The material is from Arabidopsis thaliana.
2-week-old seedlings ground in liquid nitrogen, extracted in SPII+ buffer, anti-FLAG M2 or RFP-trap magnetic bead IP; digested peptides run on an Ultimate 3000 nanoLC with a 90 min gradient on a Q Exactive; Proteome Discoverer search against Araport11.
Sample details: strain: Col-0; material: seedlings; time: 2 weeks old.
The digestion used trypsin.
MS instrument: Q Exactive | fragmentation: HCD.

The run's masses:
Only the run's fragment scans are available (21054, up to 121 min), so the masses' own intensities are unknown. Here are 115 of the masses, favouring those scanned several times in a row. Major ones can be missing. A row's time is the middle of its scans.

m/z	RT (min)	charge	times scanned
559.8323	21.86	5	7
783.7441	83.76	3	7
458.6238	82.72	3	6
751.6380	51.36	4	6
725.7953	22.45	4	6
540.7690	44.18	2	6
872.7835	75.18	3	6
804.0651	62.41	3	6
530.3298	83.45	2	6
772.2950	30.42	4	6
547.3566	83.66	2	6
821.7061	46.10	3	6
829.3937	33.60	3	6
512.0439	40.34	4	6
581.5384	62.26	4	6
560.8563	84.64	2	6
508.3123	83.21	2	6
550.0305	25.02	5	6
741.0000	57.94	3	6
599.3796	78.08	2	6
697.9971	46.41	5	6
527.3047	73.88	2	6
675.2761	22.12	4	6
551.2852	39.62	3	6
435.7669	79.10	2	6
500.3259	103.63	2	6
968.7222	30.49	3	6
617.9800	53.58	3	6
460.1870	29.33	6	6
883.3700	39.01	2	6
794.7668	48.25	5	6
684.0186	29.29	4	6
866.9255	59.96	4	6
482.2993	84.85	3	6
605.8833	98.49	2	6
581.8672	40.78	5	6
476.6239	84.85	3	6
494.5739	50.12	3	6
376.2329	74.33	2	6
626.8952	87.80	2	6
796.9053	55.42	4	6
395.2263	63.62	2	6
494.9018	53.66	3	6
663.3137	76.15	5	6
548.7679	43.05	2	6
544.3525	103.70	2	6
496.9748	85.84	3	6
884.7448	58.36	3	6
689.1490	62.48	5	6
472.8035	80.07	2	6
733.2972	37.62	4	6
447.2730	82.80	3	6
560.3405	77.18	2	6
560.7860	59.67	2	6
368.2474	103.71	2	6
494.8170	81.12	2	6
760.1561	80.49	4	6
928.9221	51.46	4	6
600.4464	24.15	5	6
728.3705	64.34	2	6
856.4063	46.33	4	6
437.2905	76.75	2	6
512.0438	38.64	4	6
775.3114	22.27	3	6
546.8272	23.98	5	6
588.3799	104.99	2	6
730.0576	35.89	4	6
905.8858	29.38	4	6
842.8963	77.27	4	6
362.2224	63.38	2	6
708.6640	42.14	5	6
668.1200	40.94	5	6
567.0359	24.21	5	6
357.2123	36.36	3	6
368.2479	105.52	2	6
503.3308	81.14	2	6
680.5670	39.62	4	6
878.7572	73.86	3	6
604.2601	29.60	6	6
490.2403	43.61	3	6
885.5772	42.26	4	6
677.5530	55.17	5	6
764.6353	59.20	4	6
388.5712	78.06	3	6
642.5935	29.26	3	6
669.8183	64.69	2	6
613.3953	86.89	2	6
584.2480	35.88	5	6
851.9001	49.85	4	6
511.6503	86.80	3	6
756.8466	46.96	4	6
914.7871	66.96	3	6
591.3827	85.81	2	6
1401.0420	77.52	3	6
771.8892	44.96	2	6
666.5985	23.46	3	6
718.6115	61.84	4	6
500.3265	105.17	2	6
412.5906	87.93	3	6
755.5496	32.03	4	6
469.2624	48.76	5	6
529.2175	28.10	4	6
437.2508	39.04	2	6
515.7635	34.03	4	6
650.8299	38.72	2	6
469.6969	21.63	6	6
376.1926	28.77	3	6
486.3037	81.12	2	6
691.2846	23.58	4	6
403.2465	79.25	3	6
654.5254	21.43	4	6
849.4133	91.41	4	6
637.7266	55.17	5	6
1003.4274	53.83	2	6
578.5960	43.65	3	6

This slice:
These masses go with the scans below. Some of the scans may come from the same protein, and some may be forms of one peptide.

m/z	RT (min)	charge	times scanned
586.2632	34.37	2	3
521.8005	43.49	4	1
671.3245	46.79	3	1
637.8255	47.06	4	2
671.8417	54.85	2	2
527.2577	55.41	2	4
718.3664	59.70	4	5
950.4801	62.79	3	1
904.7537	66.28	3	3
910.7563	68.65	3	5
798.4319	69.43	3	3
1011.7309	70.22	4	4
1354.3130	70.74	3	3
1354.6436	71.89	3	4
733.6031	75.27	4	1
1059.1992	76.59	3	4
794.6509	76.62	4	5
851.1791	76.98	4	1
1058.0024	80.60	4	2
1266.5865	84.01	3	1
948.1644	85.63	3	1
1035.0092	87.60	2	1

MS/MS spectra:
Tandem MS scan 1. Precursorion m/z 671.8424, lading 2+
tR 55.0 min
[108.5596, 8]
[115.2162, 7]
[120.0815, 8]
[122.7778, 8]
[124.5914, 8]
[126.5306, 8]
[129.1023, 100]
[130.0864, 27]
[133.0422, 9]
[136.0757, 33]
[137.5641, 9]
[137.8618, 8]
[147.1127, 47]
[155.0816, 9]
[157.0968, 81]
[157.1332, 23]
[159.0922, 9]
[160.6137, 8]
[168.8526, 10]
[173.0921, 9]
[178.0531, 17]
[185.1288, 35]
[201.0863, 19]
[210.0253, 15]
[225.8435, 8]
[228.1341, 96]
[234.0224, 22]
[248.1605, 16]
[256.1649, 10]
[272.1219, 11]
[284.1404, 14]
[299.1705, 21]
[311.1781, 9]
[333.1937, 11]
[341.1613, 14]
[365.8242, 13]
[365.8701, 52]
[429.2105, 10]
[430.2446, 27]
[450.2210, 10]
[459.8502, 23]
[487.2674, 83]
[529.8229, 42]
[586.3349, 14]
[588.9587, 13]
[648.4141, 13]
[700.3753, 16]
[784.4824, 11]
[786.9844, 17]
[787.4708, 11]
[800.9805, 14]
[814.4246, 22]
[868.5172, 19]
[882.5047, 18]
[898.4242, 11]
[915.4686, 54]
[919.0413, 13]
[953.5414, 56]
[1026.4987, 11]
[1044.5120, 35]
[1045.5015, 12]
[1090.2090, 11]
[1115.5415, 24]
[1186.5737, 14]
Peak identities: 147.11 (y1 +K); 333.19 (y2 +W); 430.24 (y3 +P); 487.27 (y4 +G); 586.33 (y5 +V); 700.38 (y6 +N); 814.42 (y7 +N); 915.47 (y8 +T); 1044.51 (y9 +E); 1115.54 (y10 +A); 1186.57 (y11 +A); 157.10 (b1 +(carb)-L); 228.13 (b2 +A); 299.17 (b3 +A); 130.09 (y1-NH3); 1026.50 (y9-H2O); 129.10 (a1); 155.08 (internal GP); 173.09 (internal AE-CO); 201.09 (internal AE); 272.12 (internal AAE); 284.14 (internal PW); 341.16 (internal GPW); 429.21 (internal TNNV); 159.09 (imm(W))
Potential peptides: {"(carb)-LAAETNNVGPWK": "90%"}
Source protein: hypothetical protein (AT9943_LOCUS17021, A0A7G2F1H0)

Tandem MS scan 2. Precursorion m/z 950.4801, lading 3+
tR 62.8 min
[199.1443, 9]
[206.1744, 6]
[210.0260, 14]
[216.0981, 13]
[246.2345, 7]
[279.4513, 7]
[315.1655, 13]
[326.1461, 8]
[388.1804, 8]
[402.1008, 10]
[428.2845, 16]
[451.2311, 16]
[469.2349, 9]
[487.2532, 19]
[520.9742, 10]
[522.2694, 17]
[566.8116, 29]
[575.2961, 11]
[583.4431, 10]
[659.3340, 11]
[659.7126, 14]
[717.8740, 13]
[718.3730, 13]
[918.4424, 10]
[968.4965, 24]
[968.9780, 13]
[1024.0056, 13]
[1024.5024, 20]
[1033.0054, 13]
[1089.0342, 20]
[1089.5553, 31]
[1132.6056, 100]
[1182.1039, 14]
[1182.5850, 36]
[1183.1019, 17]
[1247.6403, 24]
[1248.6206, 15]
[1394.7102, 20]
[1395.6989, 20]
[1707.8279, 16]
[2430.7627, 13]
Peak identities: 451.23 (y3 +FER); 522.27 (y4 +A); 1132.61 (y10); 566.81 (y10^2); 1247.64 (y11 +D); 1394.71 (y12 +F); 1707.83 (y15 +GQQ); 968.50 (y17^2 +VE); 1089.03 (y19^2 +LQ); 1182.10 (y20^2 +W); 388.18 (b4); 487.25 (b5 +V); 1024.01 (y18-NH3^2); 469.23 (b5-H2O); 1182.59 (b11-NH3); 216.10 (internal TN); 315.17 (internal TNV); 1024.50 (y18-NH3^2 iso1)
Potential peptides: {"ATTNVWLQVEGQQFDPNASKLAFER": "90%"}
Source protein: Glutathione S-transferase F8, chloroplastic (GSTF8, Q96266)

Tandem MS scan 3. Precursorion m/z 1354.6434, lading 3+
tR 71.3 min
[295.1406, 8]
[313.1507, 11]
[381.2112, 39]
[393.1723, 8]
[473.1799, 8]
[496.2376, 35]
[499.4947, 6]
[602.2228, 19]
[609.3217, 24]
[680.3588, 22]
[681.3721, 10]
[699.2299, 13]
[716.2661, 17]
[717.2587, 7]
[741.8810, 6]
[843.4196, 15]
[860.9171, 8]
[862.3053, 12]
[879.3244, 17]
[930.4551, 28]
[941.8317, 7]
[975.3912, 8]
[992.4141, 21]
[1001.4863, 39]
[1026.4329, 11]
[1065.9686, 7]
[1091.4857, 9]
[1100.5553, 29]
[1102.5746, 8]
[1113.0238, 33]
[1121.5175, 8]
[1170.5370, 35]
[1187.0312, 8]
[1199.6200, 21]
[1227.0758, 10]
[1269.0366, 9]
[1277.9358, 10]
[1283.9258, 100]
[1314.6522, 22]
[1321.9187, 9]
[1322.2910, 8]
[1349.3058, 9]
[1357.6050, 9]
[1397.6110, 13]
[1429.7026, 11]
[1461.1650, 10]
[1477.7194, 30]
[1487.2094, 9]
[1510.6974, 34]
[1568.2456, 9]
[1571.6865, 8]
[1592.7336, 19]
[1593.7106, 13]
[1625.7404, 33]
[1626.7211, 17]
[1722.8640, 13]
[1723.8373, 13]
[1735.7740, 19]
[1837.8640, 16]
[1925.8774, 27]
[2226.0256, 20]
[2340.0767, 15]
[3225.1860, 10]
Peak identities: 381.21 (y3 +YAK); 496.24 (y4 +D); 609.32 (y5 +I); 680.36 (y6 +A); 843.42 (y7 +Y); 930.46 (y8 +S); 1001.49 (y9 +A); 1100.56 (y10 +V); 1199.62 (y11 +V); 1314.65 (y12 +D); 1477.72 (y13 +Y); 1592.73 (y14 +D); 860.92 (y15^2 +K); 1113.02 (y20^2); 2340.08 (y21 +N(deam)); 1170.54 (y21^2); 1227.08 (y22^2 +I); 1429.70 (y25^2 +KNY); 1283.93 (y33^3); 1091.49 (b9); 1722.86 (b14); 1837.86 (b15 +N(deam)); 295.14 (internal PSQ-H2O); 313.15 (internal PSQ); 393.17 (internal ASYA); 473.18 (internal PSQC(cam)); 602.22 (internal PSQC(cam)E); 716.27 (internal PSQC(cam)EN)
Potential peptides: {"VIPSQC(cam)ENYIKNYIN(deam)GGQFDKDYDVVASYAIDYAK": "95%"}
Source protein: hypothetical protein (AT9943_LOCUS17021, A0A7G2F1H0)

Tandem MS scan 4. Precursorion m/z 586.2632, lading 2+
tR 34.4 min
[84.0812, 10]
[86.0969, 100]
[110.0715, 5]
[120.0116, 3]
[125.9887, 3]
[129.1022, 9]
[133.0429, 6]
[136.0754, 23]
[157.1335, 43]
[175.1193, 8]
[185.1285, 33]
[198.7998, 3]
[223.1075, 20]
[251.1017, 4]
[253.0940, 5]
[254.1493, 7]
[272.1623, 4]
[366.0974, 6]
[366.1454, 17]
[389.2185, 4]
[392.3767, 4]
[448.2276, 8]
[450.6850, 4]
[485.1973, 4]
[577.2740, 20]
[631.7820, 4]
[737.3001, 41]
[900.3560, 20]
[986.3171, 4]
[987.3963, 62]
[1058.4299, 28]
Peak identities: 175.12 (y1 +R); 448.23 (y3 +SW); 577.27 (y4 +E); 737.30 (y5 +C(cam)); 900.36 (y6 +Y); 450.69 (y6^2); 987.40 (y7 +S); 1058.43 (y8 +A); 185.13 (b2 +IA); 272.16 (b3 +S); 485.20 (y7-H2O^2); 254.15 (b3-H2O); 157.13 (a2); 223.11 (internal SY-CO); 251.10 (internal SY); 86.10 (imm(L/I)); 133.04 (imm(C(cam))); 136.08 (imm(Y))
Potential peptides: {"IASYC(cam)ESWR": "99%"}
Source protein: hypothetical protein (AT9943_LOCUS17021, A0A7G2F1H0)

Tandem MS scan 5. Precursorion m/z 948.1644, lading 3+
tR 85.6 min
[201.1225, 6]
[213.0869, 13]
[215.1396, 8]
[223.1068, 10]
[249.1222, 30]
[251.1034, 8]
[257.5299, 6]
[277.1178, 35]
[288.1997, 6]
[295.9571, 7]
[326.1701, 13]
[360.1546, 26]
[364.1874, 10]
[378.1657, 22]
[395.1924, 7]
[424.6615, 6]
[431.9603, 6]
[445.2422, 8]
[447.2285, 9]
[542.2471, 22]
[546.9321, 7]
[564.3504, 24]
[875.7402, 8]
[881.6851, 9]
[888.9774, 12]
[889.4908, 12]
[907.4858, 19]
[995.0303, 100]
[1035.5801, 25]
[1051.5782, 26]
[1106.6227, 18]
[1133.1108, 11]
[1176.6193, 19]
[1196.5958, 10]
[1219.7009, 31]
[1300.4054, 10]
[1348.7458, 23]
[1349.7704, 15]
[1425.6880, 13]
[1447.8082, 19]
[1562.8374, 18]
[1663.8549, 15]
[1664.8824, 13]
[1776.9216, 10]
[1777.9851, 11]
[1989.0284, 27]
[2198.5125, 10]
Peak identities: 288.20 (y2 +LR); 564.35 (y4 +YL); 907.49 (y7 +EVD); 1035.58 (y8 +K); 1106.62 (y9 +A); 1219.70 (y10 +L); 1348.75 (y11 +E); 1447.81 (y12 +V); 1562.84 (y13 +D); 995.03 (y17^2); 1051.58 (y18^2 +L); 1133.11 (y19^2 +Y); 1176.62 (y20^2 +S); 277.12 (b2 +FE); 378.17 (b3 +T); 445.24 (y7-H2O^2); 360.15 (b3-H2O); 249.12 (a2); 201.12 (internal LS); 213.09 (internal PD); 215.14 (internal TL); 223.11 (internal SY-CO); 251.10 (internal SY); 326.17 (internal LPD); 364.19 (internal LSY); 542.25 (internal PDLTD)
Potential peptides: {"FETLSYLPDLTDVELAKEVDYLLR": "99%"}
Source protein: Ribulose bisphosphate carboxylase small subunit 1B, chloroplastic (RBCS-1B, P10796)

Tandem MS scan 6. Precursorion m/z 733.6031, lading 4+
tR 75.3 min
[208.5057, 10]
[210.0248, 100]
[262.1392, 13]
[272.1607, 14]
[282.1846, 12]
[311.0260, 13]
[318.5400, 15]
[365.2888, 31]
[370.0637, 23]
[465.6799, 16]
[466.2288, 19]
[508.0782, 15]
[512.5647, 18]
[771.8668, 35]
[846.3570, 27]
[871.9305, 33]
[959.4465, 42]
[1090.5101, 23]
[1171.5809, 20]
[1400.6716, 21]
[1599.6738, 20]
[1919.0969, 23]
Peak identities: 1171.58 (y9); 1400.67 (y11 +ND); 771.87 (y13^2 +AA); 871.93 (y15^2 +SL); 846.36 (b8); 959.45 (b9 +I); 1090.51 (b10 +M); 272.16 (internal SLA)
Potential peptides: {"GMEKGIDDIMVSLAANDGIDWFDYKK": "90%"}
Source protein: Ferredoxin--NADP reductase, leaf isozyme 2, chloroplastic (LFNR2, Q8W493)

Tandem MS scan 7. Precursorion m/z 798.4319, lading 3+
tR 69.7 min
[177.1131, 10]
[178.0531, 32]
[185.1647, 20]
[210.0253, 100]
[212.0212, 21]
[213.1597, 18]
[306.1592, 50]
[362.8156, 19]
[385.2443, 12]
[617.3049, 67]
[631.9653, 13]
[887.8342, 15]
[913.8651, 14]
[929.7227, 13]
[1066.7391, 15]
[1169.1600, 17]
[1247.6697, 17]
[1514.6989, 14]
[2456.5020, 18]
Peak identities: 306.16 (y2 +MR); 617.30 (y5 +PVD); 213.16 (b2 +VL); 385.24 (b4 +AT); 185.16 (a2)
Potential peptides: {"VLATLYEKDLQFELIPVDMR": "90%"}
Source protein: Glutathione S-transferase F8, chloroplastic (GSTF8, Q96266)

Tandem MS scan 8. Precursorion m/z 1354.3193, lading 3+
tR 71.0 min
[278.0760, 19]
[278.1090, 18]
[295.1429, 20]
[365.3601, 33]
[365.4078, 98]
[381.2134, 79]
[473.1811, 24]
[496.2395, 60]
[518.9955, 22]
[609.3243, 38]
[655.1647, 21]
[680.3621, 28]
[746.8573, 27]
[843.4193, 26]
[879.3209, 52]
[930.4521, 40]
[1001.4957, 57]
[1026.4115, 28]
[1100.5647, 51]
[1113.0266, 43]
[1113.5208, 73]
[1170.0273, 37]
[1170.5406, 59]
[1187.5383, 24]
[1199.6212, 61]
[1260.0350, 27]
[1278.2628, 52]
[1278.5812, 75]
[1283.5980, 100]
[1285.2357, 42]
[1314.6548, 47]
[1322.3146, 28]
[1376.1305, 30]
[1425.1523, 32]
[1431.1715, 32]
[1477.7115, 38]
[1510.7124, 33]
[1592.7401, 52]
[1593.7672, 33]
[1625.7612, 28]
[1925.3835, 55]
Relative to scan 3, this peptide measures about 0.97 Da lighter. The peaks in common include that scan's y8, y9, y10, y11, y12, y13, y14 and y20^2. Shifted by that mass, divided by the ion's charge: that scan's y21^2 to 1170.03.
Peak identities: 381.21 (y3 +YAK); 496.24 (y4 +D); 609.32 (y5 +I); 680.36 (y6 +A); 843.42 (y7 +Y); 930.45 (y8 +S); 1001.50 (y9 +A); 1100.56 (y10 +V); 1199.62 (y11 +V); 1314.65 (y12 +D); 1477.71 (y13 +Y); 1592.74 (y14 +D); 1113.03 (y20^2); 1170.03 (y21^2 +N); 1113.52 (b19^2); 1187.54 (b10-NH3); 1283.60 (b22-H2O^2); 473.18 (internal PSQC(cam))
Potential peptides: {"VIPSQC(cam)ENYIKNYINGGQFDKDYDVVASYAIDYAK": "90%"}
Source protein: hypothetical protein (AT9943_LOCUS17021, A0A7G2F1H0)

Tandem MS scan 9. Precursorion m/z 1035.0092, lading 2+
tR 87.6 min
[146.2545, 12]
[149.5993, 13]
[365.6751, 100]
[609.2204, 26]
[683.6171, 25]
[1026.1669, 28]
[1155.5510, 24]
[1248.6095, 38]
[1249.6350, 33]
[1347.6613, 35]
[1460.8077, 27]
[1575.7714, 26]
Peak identities: 1248.61 (y9); 1347.66 (y10 +V); 1575.77 (y12 +DL)
Potential peptides: {"AASTYDLVEQMFYLYVR": "60%"}
Source protein: FT-interacting protein 1 (FTIP1, Q9FL59), if the peptide is right

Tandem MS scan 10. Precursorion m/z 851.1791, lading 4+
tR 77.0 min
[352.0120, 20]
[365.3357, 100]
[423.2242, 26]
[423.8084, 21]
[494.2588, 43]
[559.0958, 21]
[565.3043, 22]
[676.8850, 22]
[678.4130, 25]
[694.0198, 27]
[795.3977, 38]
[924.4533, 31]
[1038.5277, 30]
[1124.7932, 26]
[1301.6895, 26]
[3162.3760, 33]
Peak identities: 423.22 (y3 +FEK); 494.26 (y4 +A); 565.30 (y5 +A); 795.40 (y7 +MV); 924.45 (y8 +E); 1301.69 (b11)
Potential peptides: {"KLDDLKISC(cam)EVYNLGTGNGTSVLEMVAAFEK": "60%"}
Source protein: UDP-glucose 4-epimerase 2 (UGE2, Q9T0A7), if the peptide is right

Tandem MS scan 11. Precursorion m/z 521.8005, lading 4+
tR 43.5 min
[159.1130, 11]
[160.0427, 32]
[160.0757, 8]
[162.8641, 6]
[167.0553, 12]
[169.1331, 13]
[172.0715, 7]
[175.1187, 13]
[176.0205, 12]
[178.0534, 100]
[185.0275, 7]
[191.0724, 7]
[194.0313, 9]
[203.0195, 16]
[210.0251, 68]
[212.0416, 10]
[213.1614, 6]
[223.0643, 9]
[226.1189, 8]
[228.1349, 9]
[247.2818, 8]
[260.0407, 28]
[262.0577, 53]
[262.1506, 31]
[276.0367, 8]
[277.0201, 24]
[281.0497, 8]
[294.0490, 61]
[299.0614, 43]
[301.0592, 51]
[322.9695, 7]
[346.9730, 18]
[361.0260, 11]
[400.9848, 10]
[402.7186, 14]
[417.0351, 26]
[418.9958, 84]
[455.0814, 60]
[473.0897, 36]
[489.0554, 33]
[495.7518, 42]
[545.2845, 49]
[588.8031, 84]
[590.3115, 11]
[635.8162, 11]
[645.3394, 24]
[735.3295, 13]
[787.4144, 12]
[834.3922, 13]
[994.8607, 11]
Peak identities: 175.12 (y1 +R); 402.72 (y7^2); 495.75 (y9^2 +GE); 545.28 (y10^2 +V); 588.80 (y11^2 +S); 645.34 (y12^2 +I); 228.13 (b2 +VQ)
Potential peptides: {"VQKLVLNISVGESGDRLTR": "90%"}
Source protein: Large ribosomal subunit protein uL5z (RPL11A, P42795) (or a close relative)

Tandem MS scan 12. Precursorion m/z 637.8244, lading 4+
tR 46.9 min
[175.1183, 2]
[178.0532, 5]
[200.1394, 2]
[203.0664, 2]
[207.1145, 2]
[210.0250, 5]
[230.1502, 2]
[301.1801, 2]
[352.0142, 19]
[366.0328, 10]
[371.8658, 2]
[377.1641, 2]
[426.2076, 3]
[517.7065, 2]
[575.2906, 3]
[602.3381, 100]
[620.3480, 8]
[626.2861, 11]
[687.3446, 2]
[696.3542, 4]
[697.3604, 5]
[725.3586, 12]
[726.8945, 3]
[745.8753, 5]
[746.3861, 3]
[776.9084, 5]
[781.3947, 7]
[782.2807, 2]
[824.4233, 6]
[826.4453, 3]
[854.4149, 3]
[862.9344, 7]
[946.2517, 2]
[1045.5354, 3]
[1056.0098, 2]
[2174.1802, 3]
Peak identities: 1045.54 (y8); 745.88 (y12^2); 781.39 (y13^2 +A); 862.93 (y14^2 +Y); 426.21 (b4); 626.29 (b6 +AE); 725.36 (b7 +V); 824.42 (b8 +V); 854.41 (y14-NH3^2); 697.36 (a7)
Potential peptides: {"RPGDAEVVYASTEKAERELNWK": "90%"}
Source protein: UDP-glucose 4-epimerase 2 (UGE2, Q9T0A7)

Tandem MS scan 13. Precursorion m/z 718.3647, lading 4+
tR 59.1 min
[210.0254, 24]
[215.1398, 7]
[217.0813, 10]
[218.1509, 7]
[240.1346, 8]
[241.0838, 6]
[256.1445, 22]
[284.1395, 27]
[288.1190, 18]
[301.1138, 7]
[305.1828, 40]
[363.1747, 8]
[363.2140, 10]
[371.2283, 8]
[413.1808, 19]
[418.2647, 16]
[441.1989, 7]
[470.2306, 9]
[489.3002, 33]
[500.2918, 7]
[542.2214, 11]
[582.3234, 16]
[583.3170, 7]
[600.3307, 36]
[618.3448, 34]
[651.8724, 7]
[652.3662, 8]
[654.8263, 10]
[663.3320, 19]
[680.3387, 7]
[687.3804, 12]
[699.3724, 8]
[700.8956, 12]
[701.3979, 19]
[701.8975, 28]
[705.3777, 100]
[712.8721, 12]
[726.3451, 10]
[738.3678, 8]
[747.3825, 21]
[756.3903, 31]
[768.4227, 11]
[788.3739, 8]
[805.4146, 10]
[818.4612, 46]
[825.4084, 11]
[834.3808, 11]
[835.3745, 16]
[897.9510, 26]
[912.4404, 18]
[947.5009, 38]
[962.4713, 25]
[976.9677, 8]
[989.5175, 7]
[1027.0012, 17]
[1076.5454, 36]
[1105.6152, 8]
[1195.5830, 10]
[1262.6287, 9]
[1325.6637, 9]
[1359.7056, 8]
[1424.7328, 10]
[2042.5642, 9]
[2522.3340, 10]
Peak identities: no assignments
Potential peptides: unassigned

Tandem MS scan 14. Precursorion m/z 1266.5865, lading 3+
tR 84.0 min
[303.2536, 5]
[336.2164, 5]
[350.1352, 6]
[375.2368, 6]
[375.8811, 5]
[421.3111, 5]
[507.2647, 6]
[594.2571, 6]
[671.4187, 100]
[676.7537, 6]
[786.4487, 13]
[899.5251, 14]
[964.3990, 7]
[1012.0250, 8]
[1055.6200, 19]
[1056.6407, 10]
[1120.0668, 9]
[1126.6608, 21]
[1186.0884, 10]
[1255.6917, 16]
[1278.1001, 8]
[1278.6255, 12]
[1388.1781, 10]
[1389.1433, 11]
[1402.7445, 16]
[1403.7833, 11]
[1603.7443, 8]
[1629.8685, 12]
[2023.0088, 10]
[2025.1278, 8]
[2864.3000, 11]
Peak identities: 375.24 (y3 +VTR); 671.42 (y6 +PAK); 336.22 (y6^2); 786.45 (y7 +D); 899.53 (y8 +I); 1055.62 (y10 +GV); 1126.66 (y11 +A); 1255.69 (y12 +E); 1402.74 (y13 +F); 1629.87 (y15 +NL); 1012.03 (y18^2 +TYE); 1120.07 (y20^2 +TD); 1388.18 (y25^2); 594.26 (b5); 350.14 (internal FSD)
Potential peptides: {"IMFSDWENGYNAMTDTYENLFEAGVIDPAKVTR": "90%"}
Source protein: Chaperonin 60 subunit alpha 1, chloroplastic (CPN60A1, P21238)

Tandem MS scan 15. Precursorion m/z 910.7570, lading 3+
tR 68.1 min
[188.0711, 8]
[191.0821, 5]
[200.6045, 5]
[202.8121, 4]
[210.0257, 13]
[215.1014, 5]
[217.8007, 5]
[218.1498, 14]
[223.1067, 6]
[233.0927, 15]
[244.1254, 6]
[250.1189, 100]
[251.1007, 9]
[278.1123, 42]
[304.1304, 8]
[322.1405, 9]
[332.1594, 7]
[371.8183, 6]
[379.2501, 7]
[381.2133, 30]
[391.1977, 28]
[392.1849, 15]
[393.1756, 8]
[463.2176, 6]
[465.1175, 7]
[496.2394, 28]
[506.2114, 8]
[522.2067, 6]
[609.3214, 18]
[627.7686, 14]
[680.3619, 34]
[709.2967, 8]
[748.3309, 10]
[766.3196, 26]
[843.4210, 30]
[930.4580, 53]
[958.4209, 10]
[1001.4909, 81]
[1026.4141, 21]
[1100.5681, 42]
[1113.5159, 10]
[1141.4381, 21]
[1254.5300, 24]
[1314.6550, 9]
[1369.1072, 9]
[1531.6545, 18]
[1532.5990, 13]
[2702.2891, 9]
Peak identities: 218.15 (y2 +AK); 381.21 (y3 +Y); 496.24 (y4 +D); 609.32 (y5 +I); 680.36 (y6 +A); 843.42 (y7 +Y); 930.46 (y8 +S); 1001.49 (y9 +A); 1100.57 (y10 +V); 1314.66 (y12 +DV); 278.11 (b2 +NY); 391.20 (b3 +I); 748.33 (b7); 766.32 (b13^2); 250.12 (a2); 215.10 (internal DV); 223.11 (internal SY-CO); 233.09 (internal SY-H2O); 251.10 (internal SY); 304.13 (internal ASY-H2O); 322.14 (internal ASY); 393.18 (internal ASYA); 463.22 (internal YAID)
Potential peptides: {"NYIN(deam)GGQFDKDYDVVASYAIDYAK": "45%", "NYINGGQ(deam)FDKDYDVVASYAIDYAK": "45%"}
Source protein: hypothetical protein (AT9943_LOCUS17021, A0A7G2F1H0)

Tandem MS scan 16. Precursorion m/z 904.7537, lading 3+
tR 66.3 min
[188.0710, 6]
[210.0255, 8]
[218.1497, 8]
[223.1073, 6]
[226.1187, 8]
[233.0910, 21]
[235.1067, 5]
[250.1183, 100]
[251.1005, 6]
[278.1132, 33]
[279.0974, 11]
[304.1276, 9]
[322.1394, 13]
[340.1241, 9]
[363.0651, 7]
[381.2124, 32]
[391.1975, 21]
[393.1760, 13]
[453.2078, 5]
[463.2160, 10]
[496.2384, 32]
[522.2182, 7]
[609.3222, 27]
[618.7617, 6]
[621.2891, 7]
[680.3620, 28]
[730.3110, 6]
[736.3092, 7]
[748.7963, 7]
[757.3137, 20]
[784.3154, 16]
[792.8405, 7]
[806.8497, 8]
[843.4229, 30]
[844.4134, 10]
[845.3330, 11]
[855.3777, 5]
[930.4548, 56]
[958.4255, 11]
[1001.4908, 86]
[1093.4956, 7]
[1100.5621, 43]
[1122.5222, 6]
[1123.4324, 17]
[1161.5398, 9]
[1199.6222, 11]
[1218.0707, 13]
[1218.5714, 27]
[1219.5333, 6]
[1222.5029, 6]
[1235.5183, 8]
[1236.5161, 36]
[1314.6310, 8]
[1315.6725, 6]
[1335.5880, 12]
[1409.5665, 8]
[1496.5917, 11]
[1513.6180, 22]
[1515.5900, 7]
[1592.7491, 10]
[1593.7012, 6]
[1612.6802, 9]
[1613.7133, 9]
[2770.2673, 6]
Compared with scan 8, this peptide measures about 1348.70 Da lighter. Recurring here: that scan's y5, y6, y7, y8, y9, y10, y11 and y14.
Peak identities: 218.15 (y2 +AK); 381.21 (y3 +Y); 496.24 (y4 +D); 609.32 (y5 +I); 680.36 (y6 +A); 843.42 (y7 +Y); 930.45 (y8 +S); 1001.49 (y9 +A); 1100.56 (y10 +V); 1199.62 (y11 +V); 1592.75 (y14 +DYD); 1161.54 (y21^2); 1218.07 (y22^2 +I); 278.11 (b2 +NY); 391.20 (b3 +I); 730.31 (b7); 1235.52 (b11); 1513.62 (b13 +YD); 757.31 (b13^2); 1612.68 (b14 +V); 806.85 (b14^2); 1496.59 (b13-NH3); 748.80 (b13-NH3^2); 250.12 (a2); 223.11 (internal SY-CO); 233.09 (internal SY-H2O); 235.11 (internal YA); 251.10 (internal SY); 279.10 (internal DY); 304.13 (internal ASY-H2O); 322.14 (internal ASY); 340.12 (internal N(-nh3)GGQ); 393.18 (internal ASYA); 463.22 (internal YAID); 522.22 (internal DKDY); 1218.57 (y22^2 iso1)
Potential peptides: {"NYIN(-nh3)GGQFDKDYDVVASYAIDYAK": "55%", "NYINGGQ(-nh3)FDKDYDVVASYAIDYAK": "15%"}
Source protein: hypothetical protein (AT9943_LOCUS17021, A0A7G2F1H0), if the peptide is right

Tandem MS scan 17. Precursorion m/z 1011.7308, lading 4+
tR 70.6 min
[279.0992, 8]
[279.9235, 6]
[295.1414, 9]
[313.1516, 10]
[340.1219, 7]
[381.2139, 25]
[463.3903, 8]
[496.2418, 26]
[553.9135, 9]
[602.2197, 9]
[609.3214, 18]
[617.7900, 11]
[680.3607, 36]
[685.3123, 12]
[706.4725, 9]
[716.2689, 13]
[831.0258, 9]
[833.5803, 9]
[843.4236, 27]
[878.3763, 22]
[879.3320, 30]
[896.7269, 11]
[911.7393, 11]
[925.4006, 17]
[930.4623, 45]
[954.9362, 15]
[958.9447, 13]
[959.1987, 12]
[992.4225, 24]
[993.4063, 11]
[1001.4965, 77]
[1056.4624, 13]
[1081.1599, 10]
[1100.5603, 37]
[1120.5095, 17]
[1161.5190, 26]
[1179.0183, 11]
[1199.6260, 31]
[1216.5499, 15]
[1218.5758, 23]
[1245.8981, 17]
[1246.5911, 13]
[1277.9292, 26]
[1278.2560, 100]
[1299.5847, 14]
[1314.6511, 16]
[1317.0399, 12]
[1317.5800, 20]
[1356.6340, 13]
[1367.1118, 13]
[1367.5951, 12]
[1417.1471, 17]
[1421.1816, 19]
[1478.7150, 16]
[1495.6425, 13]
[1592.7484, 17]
Peak identities: 381.21 (y3 +YAK); 496.24 (y4 +D); 609.32 (y5 +I); 680.36 (y6 +A); 843.42 (y7 +Y); 930.46 (y8 +S); 1001.50 (y9 +A); 1100.56 (y10 +V); 1199.63 (y11 +V); 1314.65 (y12 +D); 1592.75 (y14 +DY); 1161.52 (y21^2); 1299.58 (y23^2 +YI); 1356.63 (y24^2 +N); 1120.51 (y29^3); 1216.55 (y31^3 +QC(cam)); 1277.93 (y33^3 +PS); 958.94 (b17-NH3^2); 279.10 (internal DY); 295.14 (internal PSQ-H2O); 313.15 (internal PSQ); 340.12 (internal N(-nh3)GGQ); 602.22 (internal PSQC(cam)E); 716.27 (internal PSQC(cam)EN); 1278.26 (y33^3 iso1)
Potential peptides: {"VIPSQC(cam)ENYIKNYIN(-nh3)GGQFDKDYDVVASYAIDYAK": "45%", "VIPSQC(cam)ENYIKNYINGGQ(-nh3)FDKDYDVVASYAIDYAK": "15%", "VIPSQC(cam)ENYIKN(-nh3)YINGGQFDKDYDVVASYAIDYAK": "5%"}
Source protein: hypothetical protein (AT9943_LOCUS17021, A0A7G2F1H0), if the peptide is right

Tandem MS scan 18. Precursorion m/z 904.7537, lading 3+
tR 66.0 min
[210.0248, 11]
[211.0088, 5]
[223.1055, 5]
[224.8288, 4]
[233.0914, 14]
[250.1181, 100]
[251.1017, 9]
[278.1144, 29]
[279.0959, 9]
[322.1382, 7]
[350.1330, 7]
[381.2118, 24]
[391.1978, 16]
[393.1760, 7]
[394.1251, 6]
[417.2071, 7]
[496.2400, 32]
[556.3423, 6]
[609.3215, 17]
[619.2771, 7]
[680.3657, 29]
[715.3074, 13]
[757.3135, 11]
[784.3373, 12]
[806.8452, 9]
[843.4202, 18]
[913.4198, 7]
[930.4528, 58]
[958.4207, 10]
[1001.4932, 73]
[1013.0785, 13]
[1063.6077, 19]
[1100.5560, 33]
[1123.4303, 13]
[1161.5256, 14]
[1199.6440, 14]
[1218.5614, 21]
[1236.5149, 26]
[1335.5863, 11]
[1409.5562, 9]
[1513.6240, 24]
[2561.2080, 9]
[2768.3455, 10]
Peak identities: 381.21 (y3 +YAK); 496.24 (y4 +D); 609.32 (y5 +I); 680.37 (y6 +A); 843.42 (y7 +Y); 930.45 (y8 +S); 1001.49 (y9 +A); 1100.56 (y10 +V); 1199.64 (y11 +V); 1161.53 (y21^2); 278.11 (b2 +NY); 391.20 (b3 +I); 1513.62 (b13); 757.31 (b13^2); 806.85 (b14^2 +V); 913.42 (y8-NH3); 250.12 (a2); 223.11 (internal SY-CO); 233.09 (internal SY-H2O); 251.10 (internal SY); 279.10 (internal DY); 322.14 (internal ASY); 350.13 (internal DYA); 393.18 (internal ASYA); 394.13 (internal DYD)
Potential peptides: {"NYIN(-nh3)GGQFDKDYDVVASYAIDYAK": "35%", "NYINGGQ(-nh3)FDKDYDVVASYAIDYAK": "35%"}
Source protein: hypothetical protein (AT9943_LOCUS17021, A0A7G2F1H0), if the peptide is right

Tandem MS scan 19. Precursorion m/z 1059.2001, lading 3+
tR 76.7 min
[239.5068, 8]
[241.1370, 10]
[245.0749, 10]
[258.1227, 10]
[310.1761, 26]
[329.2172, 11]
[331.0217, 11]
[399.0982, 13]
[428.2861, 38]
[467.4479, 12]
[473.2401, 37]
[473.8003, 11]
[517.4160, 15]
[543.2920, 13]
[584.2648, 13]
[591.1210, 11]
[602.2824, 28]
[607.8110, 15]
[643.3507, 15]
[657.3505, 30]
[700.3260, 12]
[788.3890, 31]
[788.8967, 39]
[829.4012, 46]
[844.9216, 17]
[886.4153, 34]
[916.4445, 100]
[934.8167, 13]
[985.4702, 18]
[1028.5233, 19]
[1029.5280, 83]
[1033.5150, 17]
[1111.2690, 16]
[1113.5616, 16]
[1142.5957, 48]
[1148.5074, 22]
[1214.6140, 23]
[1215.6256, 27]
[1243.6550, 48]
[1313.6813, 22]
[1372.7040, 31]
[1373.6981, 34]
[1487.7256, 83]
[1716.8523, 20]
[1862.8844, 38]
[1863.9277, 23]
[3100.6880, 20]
Peak identities: 310.18 (y2 +YK); 473.24 (y3 +Y); 602.28 (y4 +E); 829.40 (y6 +NI); 916.44 (y7 +S); 1029.53 (y8 +L); 1142.60 (y9 +L); 1243.66 (y10 +T); 1372.70 (y11 +E); 1487.73 (y12 +D); 1862.88 (y15 +FDI); 329.22 (b3 +TVK); 428.29 (b4 +V); 657.35 (b7 +GGD); 1028.52 (b11); 1214.61 (b12 +W); 607.81 (b12^2); 1313.68 (b13 +V); 788.39 (b15^2 +FD); 844.92 (b16^2 +I); 584.26 (y4-H2O); 245.07 (internal DE); 258.12 (internal AW); 788.90 (b15^2 iso1); 1215.63 (b12 iso1); 1373.70 (y11 iso1)
Potential peptides: {"TVKVGGDGKDAWVFDIDETLLSNIEYYK": "99%"}
Source protein: hypothetical protein (AT9943_LOCUS17021, A0A7G2F1H0)

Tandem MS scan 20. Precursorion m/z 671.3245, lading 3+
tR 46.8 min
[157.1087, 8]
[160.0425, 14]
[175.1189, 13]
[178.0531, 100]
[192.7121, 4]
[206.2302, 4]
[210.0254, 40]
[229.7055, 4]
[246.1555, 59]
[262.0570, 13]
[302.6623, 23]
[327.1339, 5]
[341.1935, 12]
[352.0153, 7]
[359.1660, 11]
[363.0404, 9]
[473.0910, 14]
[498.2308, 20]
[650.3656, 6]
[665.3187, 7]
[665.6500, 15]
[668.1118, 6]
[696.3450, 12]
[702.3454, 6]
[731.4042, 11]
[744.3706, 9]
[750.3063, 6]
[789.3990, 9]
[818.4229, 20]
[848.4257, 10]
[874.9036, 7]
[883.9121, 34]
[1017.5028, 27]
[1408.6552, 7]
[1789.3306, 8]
Peak identities: 175.12 (y1 +R); 246.16 (y2 +A); 302.66 (y5^2 +SRD); 498.23 (y8^2 +FED); 789.40 (b7); 1017.50 (b9 +LD); 1408.66 (b12 +FED); 883.91 (b15^2 +SRD); 157.11 (y1-H2O); 874.90 (b15-H2O^2); 665.32 (prec-H2O^3); 665.65 (prec-NH3^3); 359.17 (internal DSR)
Potential peptides: {"RPPGYAFLDFEDSRDAR": "90%"}
Source protein: Serine/arginine-rich splicing factor RSZ22A (RSZ22A, Q9SJA6)

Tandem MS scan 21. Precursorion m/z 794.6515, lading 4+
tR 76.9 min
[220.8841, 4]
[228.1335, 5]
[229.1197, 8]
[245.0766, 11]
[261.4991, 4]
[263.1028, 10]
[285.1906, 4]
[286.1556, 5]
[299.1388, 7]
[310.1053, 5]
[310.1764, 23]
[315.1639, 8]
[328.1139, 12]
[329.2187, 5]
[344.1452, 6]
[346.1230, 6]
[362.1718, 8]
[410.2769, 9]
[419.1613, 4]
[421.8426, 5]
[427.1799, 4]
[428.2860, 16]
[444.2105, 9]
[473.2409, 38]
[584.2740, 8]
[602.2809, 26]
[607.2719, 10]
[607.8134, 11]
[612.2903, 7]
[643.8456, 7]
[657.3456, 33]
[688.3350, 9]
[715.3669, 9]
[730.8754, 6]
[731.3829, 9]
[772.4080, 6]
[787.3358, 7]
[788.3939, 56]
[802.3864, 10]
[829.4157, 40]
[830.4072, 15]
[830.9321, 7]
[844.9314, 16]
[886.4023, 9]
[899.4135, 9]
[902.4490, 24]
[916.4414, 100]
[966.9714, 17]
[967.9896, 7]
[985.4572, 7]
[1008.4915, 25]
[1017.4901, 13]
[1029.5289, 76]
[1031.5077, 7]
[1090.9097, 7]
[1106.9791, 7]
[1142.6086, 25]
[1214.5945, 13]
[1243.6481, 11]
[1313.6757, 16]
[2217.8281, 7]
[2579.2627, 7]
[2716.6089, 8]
The same neutral mass as scan 19, in a different charge state and at about the same time. Recurring here: scan 19's y2, y3, y4, y6, y7, y8, y9 and y10.
Peak identities: 310.18 (y2 +YK); 473.24 (y3 +Y); 602.28 (y4 +E); 715.37 (y5 +I); 829.42 (y6 +N); 916.44 (y7 +S); 1029.53 (y8 +L); 1142.61 (y9 +L); 1243.65 (y10 +T); 329.22 (b3 +TVK); 428.29 (b4 +V); 657.35 (b7 +GGD); 1214.59 (b12); 607.81 (b12^2); 1313.68 (b13 +V); 730.88 (b14^2 +F); 788.39 (b15^2 +D); 844.93 (b16^2 +I); 902.45 (b17^2 +D); 966.97 (b18^2 +E); 1017.49 (b19^2 +T); 584.27 (y4-H2O); 899.41 (y7-NH3); 410.28 (b4-H2O); 1008.49 (b19-H2O^2); 228.13 (internal NI); 229.12 (internal DI); 245.08 (internal DE); 263.10 (internal FD); 285.19 (internal KVG); 286.16 (internal WV); 315.16 (internal KDA); 328.11 (internal DET-H2O); 344.15 (internal DID); 346.12 (internal DET); 362.17 (internal VFD); 444.21 (internal SNIE); 731.38 (b14^2 iso1)
Potential peptides: {"TVKVGGDGKDAWVFDIDETLLSNIEYYK": "99%"}
Source protein: hypothetical protein (AT9943_LOCUS17021, A0A7G2F1H0)

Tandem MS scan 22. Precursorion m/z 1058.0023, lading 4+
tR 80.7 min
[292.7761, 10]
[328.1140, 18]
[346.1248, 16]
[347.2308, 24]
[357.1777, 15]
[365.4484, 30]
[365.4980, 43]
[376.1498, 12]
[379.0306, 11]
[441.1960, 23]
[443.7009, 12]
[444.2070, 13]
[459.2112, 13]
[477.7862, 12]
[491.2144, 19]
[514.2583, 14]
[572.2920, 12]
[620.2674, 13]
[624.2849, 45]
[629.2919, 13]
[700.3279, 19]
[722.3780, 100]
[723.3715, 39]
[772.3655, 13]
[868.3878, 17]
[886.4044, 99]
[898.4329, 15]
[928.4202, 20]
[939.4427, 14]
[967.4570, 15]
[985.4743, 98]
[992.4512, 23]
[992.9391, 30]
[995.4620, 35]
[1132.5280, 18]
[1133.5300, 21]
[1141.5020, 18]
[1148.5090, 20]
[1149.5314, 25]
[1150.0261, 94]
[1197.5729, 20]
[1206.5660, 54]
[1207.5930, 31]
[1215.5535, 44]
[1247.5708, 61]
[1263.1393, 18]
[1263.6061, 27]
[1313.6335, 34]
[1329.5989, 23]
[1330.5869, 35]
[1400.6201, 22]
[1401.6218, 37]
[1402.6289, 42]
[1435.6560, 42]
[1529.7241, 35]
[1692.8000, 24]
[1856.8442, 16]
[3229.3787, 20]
Peak identities: 347.23 (y3 +SIK); 722.38 (y6 +PYD); 995.46 (y9 +GSE); 1215.55 (y11 +GY); 1329.60 (y12 +N); 1400.62 (y13 +A); 992.45 (y17^2); 1149.53 (y20^2 +SNI); 514.26 (b6); 629.29 (b7 +D); 700.33 (b8 +A); 886.40 (b9 +W); 443.70 (b9^2); 985.47 (b10 +V); 1132.53 (b11 +F); 1247.57 (b12 +D); 624.28 (b12^2); 967.46 (b26^3); 1141.50 (y10-NH3); 1197.57 (y21-NH3^2); 868.39 (b9-H2O); 328.11 (internal DET-H2O); 346.12 (internal DET); 357.18 (internal NIE); 376.15 (internal PYD); 444.21 (internal SNIE); 459.21 (internal IDET); 491.21 (internal FDID); 1133.53 (b11 iso1); 1401.62 (y13 iso1); 1402.63 (y13 iso2)
Potential peptides: {"VGGDGKDAWVFDIDETLLSNIEYYKANGYGSEPYDSIK": "90%"}
Source protein: hypothetical protein (AT9943_LOCUS17021, A0A7G2F1H0)

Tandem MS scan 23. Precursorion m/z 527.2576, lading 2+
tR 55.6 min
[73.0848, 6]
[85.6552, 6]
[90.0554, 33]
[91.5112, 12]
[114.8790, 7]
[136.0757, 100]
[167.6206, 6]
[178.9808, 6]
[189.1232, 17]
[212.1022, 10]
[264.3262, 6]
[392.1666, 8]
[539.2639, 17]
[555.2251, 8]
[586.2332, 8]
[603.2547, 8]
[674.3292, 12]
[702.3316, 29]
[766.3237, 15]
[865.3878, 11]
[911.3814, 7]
Peak identities: 90.06 (y1 +A); 189.12 (y2 +V); 539.26 (b5); 702.33 (b6 +Y); 865.39 (b7 +Y); 674.33 (a6); 212.10 (internal PN); 392.17 (internal PMY); 555.23 (internal PMYY); 603.25 (internal PNPMY); 766.32 (internal PNPMYY); 136.08 (imm(Y))
Potential peptides: {"VPNPMYYVA": "99%"}
Source protein: a variant or close relative of hypothetical protein (AT9943_LOCUS17021, A0A7G2F1H0)

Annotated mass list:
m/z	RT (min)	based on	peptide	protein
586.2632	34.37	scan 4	IASYC(cam)ESWR	hypothetical protein (A0A7G2F1H0)
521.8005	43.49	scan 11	VQKLVLNISVGESGDRLTR	RPL11A (or a close relative)
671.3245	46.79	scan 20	RPPGYAFLDFEDSRDAR	RSZ22A
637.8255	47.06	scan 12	RPGDAEVVYASTEKAERELNWK	UGE2
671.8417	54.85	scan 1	(carb)-LAAETNNVGPWK	hypothetical protein (A0A7G2F1H0)
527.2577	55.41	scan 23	VPNPMYYVA	a variant or close relative of hypothetical protein (A0A7G2F1H0)
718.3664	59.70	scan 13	unknown	-
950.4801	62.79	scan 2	ATTNVWLQVEGQQFDPNASKLAFER	GSTF8
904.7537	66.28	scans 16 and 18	NYIN(-nh3)GGQFDKDYDVVASYAIDYAK (uncertain)	hypothetical protein (A0A7G2F1H0), if the peptide is right
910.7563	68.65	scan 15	NYIN(deam)GGQFDKDYDVVASYAIDYAK (site uncertain)	hypothetical protein (A0A7G2F1H0)
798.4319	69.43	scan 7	VLATLYEKDLQFELIPVDMR	GSTF8
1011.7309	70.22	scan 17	VIPSQC(cam)ENYIKNYIN(-nh3)GGQFDKDYDVVASYAIDYAK (only a guess)	hypothetical protein (A0A7G2F1H0), if the peptide is right
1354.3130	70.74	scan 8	VIPSQC(cam)ENYIKNYINGGQFDKDYDVVASYAIDYAK	hypothetical protein (A0A7G2F1H0)
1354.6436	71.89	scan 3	VIPSQC(cam)ENYIKNYIN(deam)GGQFDKDYDVVASYAIDYAK	hypothetical protein (A0A7G2F1H0)
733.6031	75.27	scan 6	GMEKGIDDIMVSLAANDGIDWFDYKK	LFNR2
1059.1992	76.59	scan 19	TVKVGGDGKDAWVFDIDETLLSNIEYYK	hypothetical protein (A0A7G2F1H0)
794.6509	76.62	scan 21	TVKVGGDGKDAWVFDIDETLLSNIEYYK	hypothetical protein (A0A7G2F1H0)
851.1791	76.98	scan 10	KLDDLKISC(cam)EVYNLGTGNGTSVLEMVAAFEK (uncertain)	UGE2, if the peptide is right
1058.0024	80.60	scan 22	VGGDGKDAWVFDIDETLLSNIEYYKANGYGSEPYDSIK	hypothetical protein (A0A7G2F1H0)
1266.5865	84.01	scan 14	IMFSDWENGYNAMTDTYENLFEAGVIDPAKVTR	CPN60A1
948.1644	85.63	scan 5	FETLSYLPDLTDVELAKEVDYLLR	RBCS-1B
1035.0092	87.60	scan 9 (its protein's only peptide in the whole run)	AASTYDLVEQMFYLYVR (uncertain)	FTIP1, if the peptide is right (rests on one peptide)

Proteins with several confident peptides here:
- Scans 1, 3, 4, 8, 15, 19, 21, 22 and 23: 7 peptides of hypothetical protein (AT9943_LOCUS17021, A0A7G2F1H0) or of its close relatives. Scans 16, 17 and 18 may belong here too.
- Scans 2 and 7: 2 peptides of Glutathione S-transferase F8, chloroplastic (GSTF8, Q96266). These scans cover residues 66-85 and 144-168 of its 263 residues.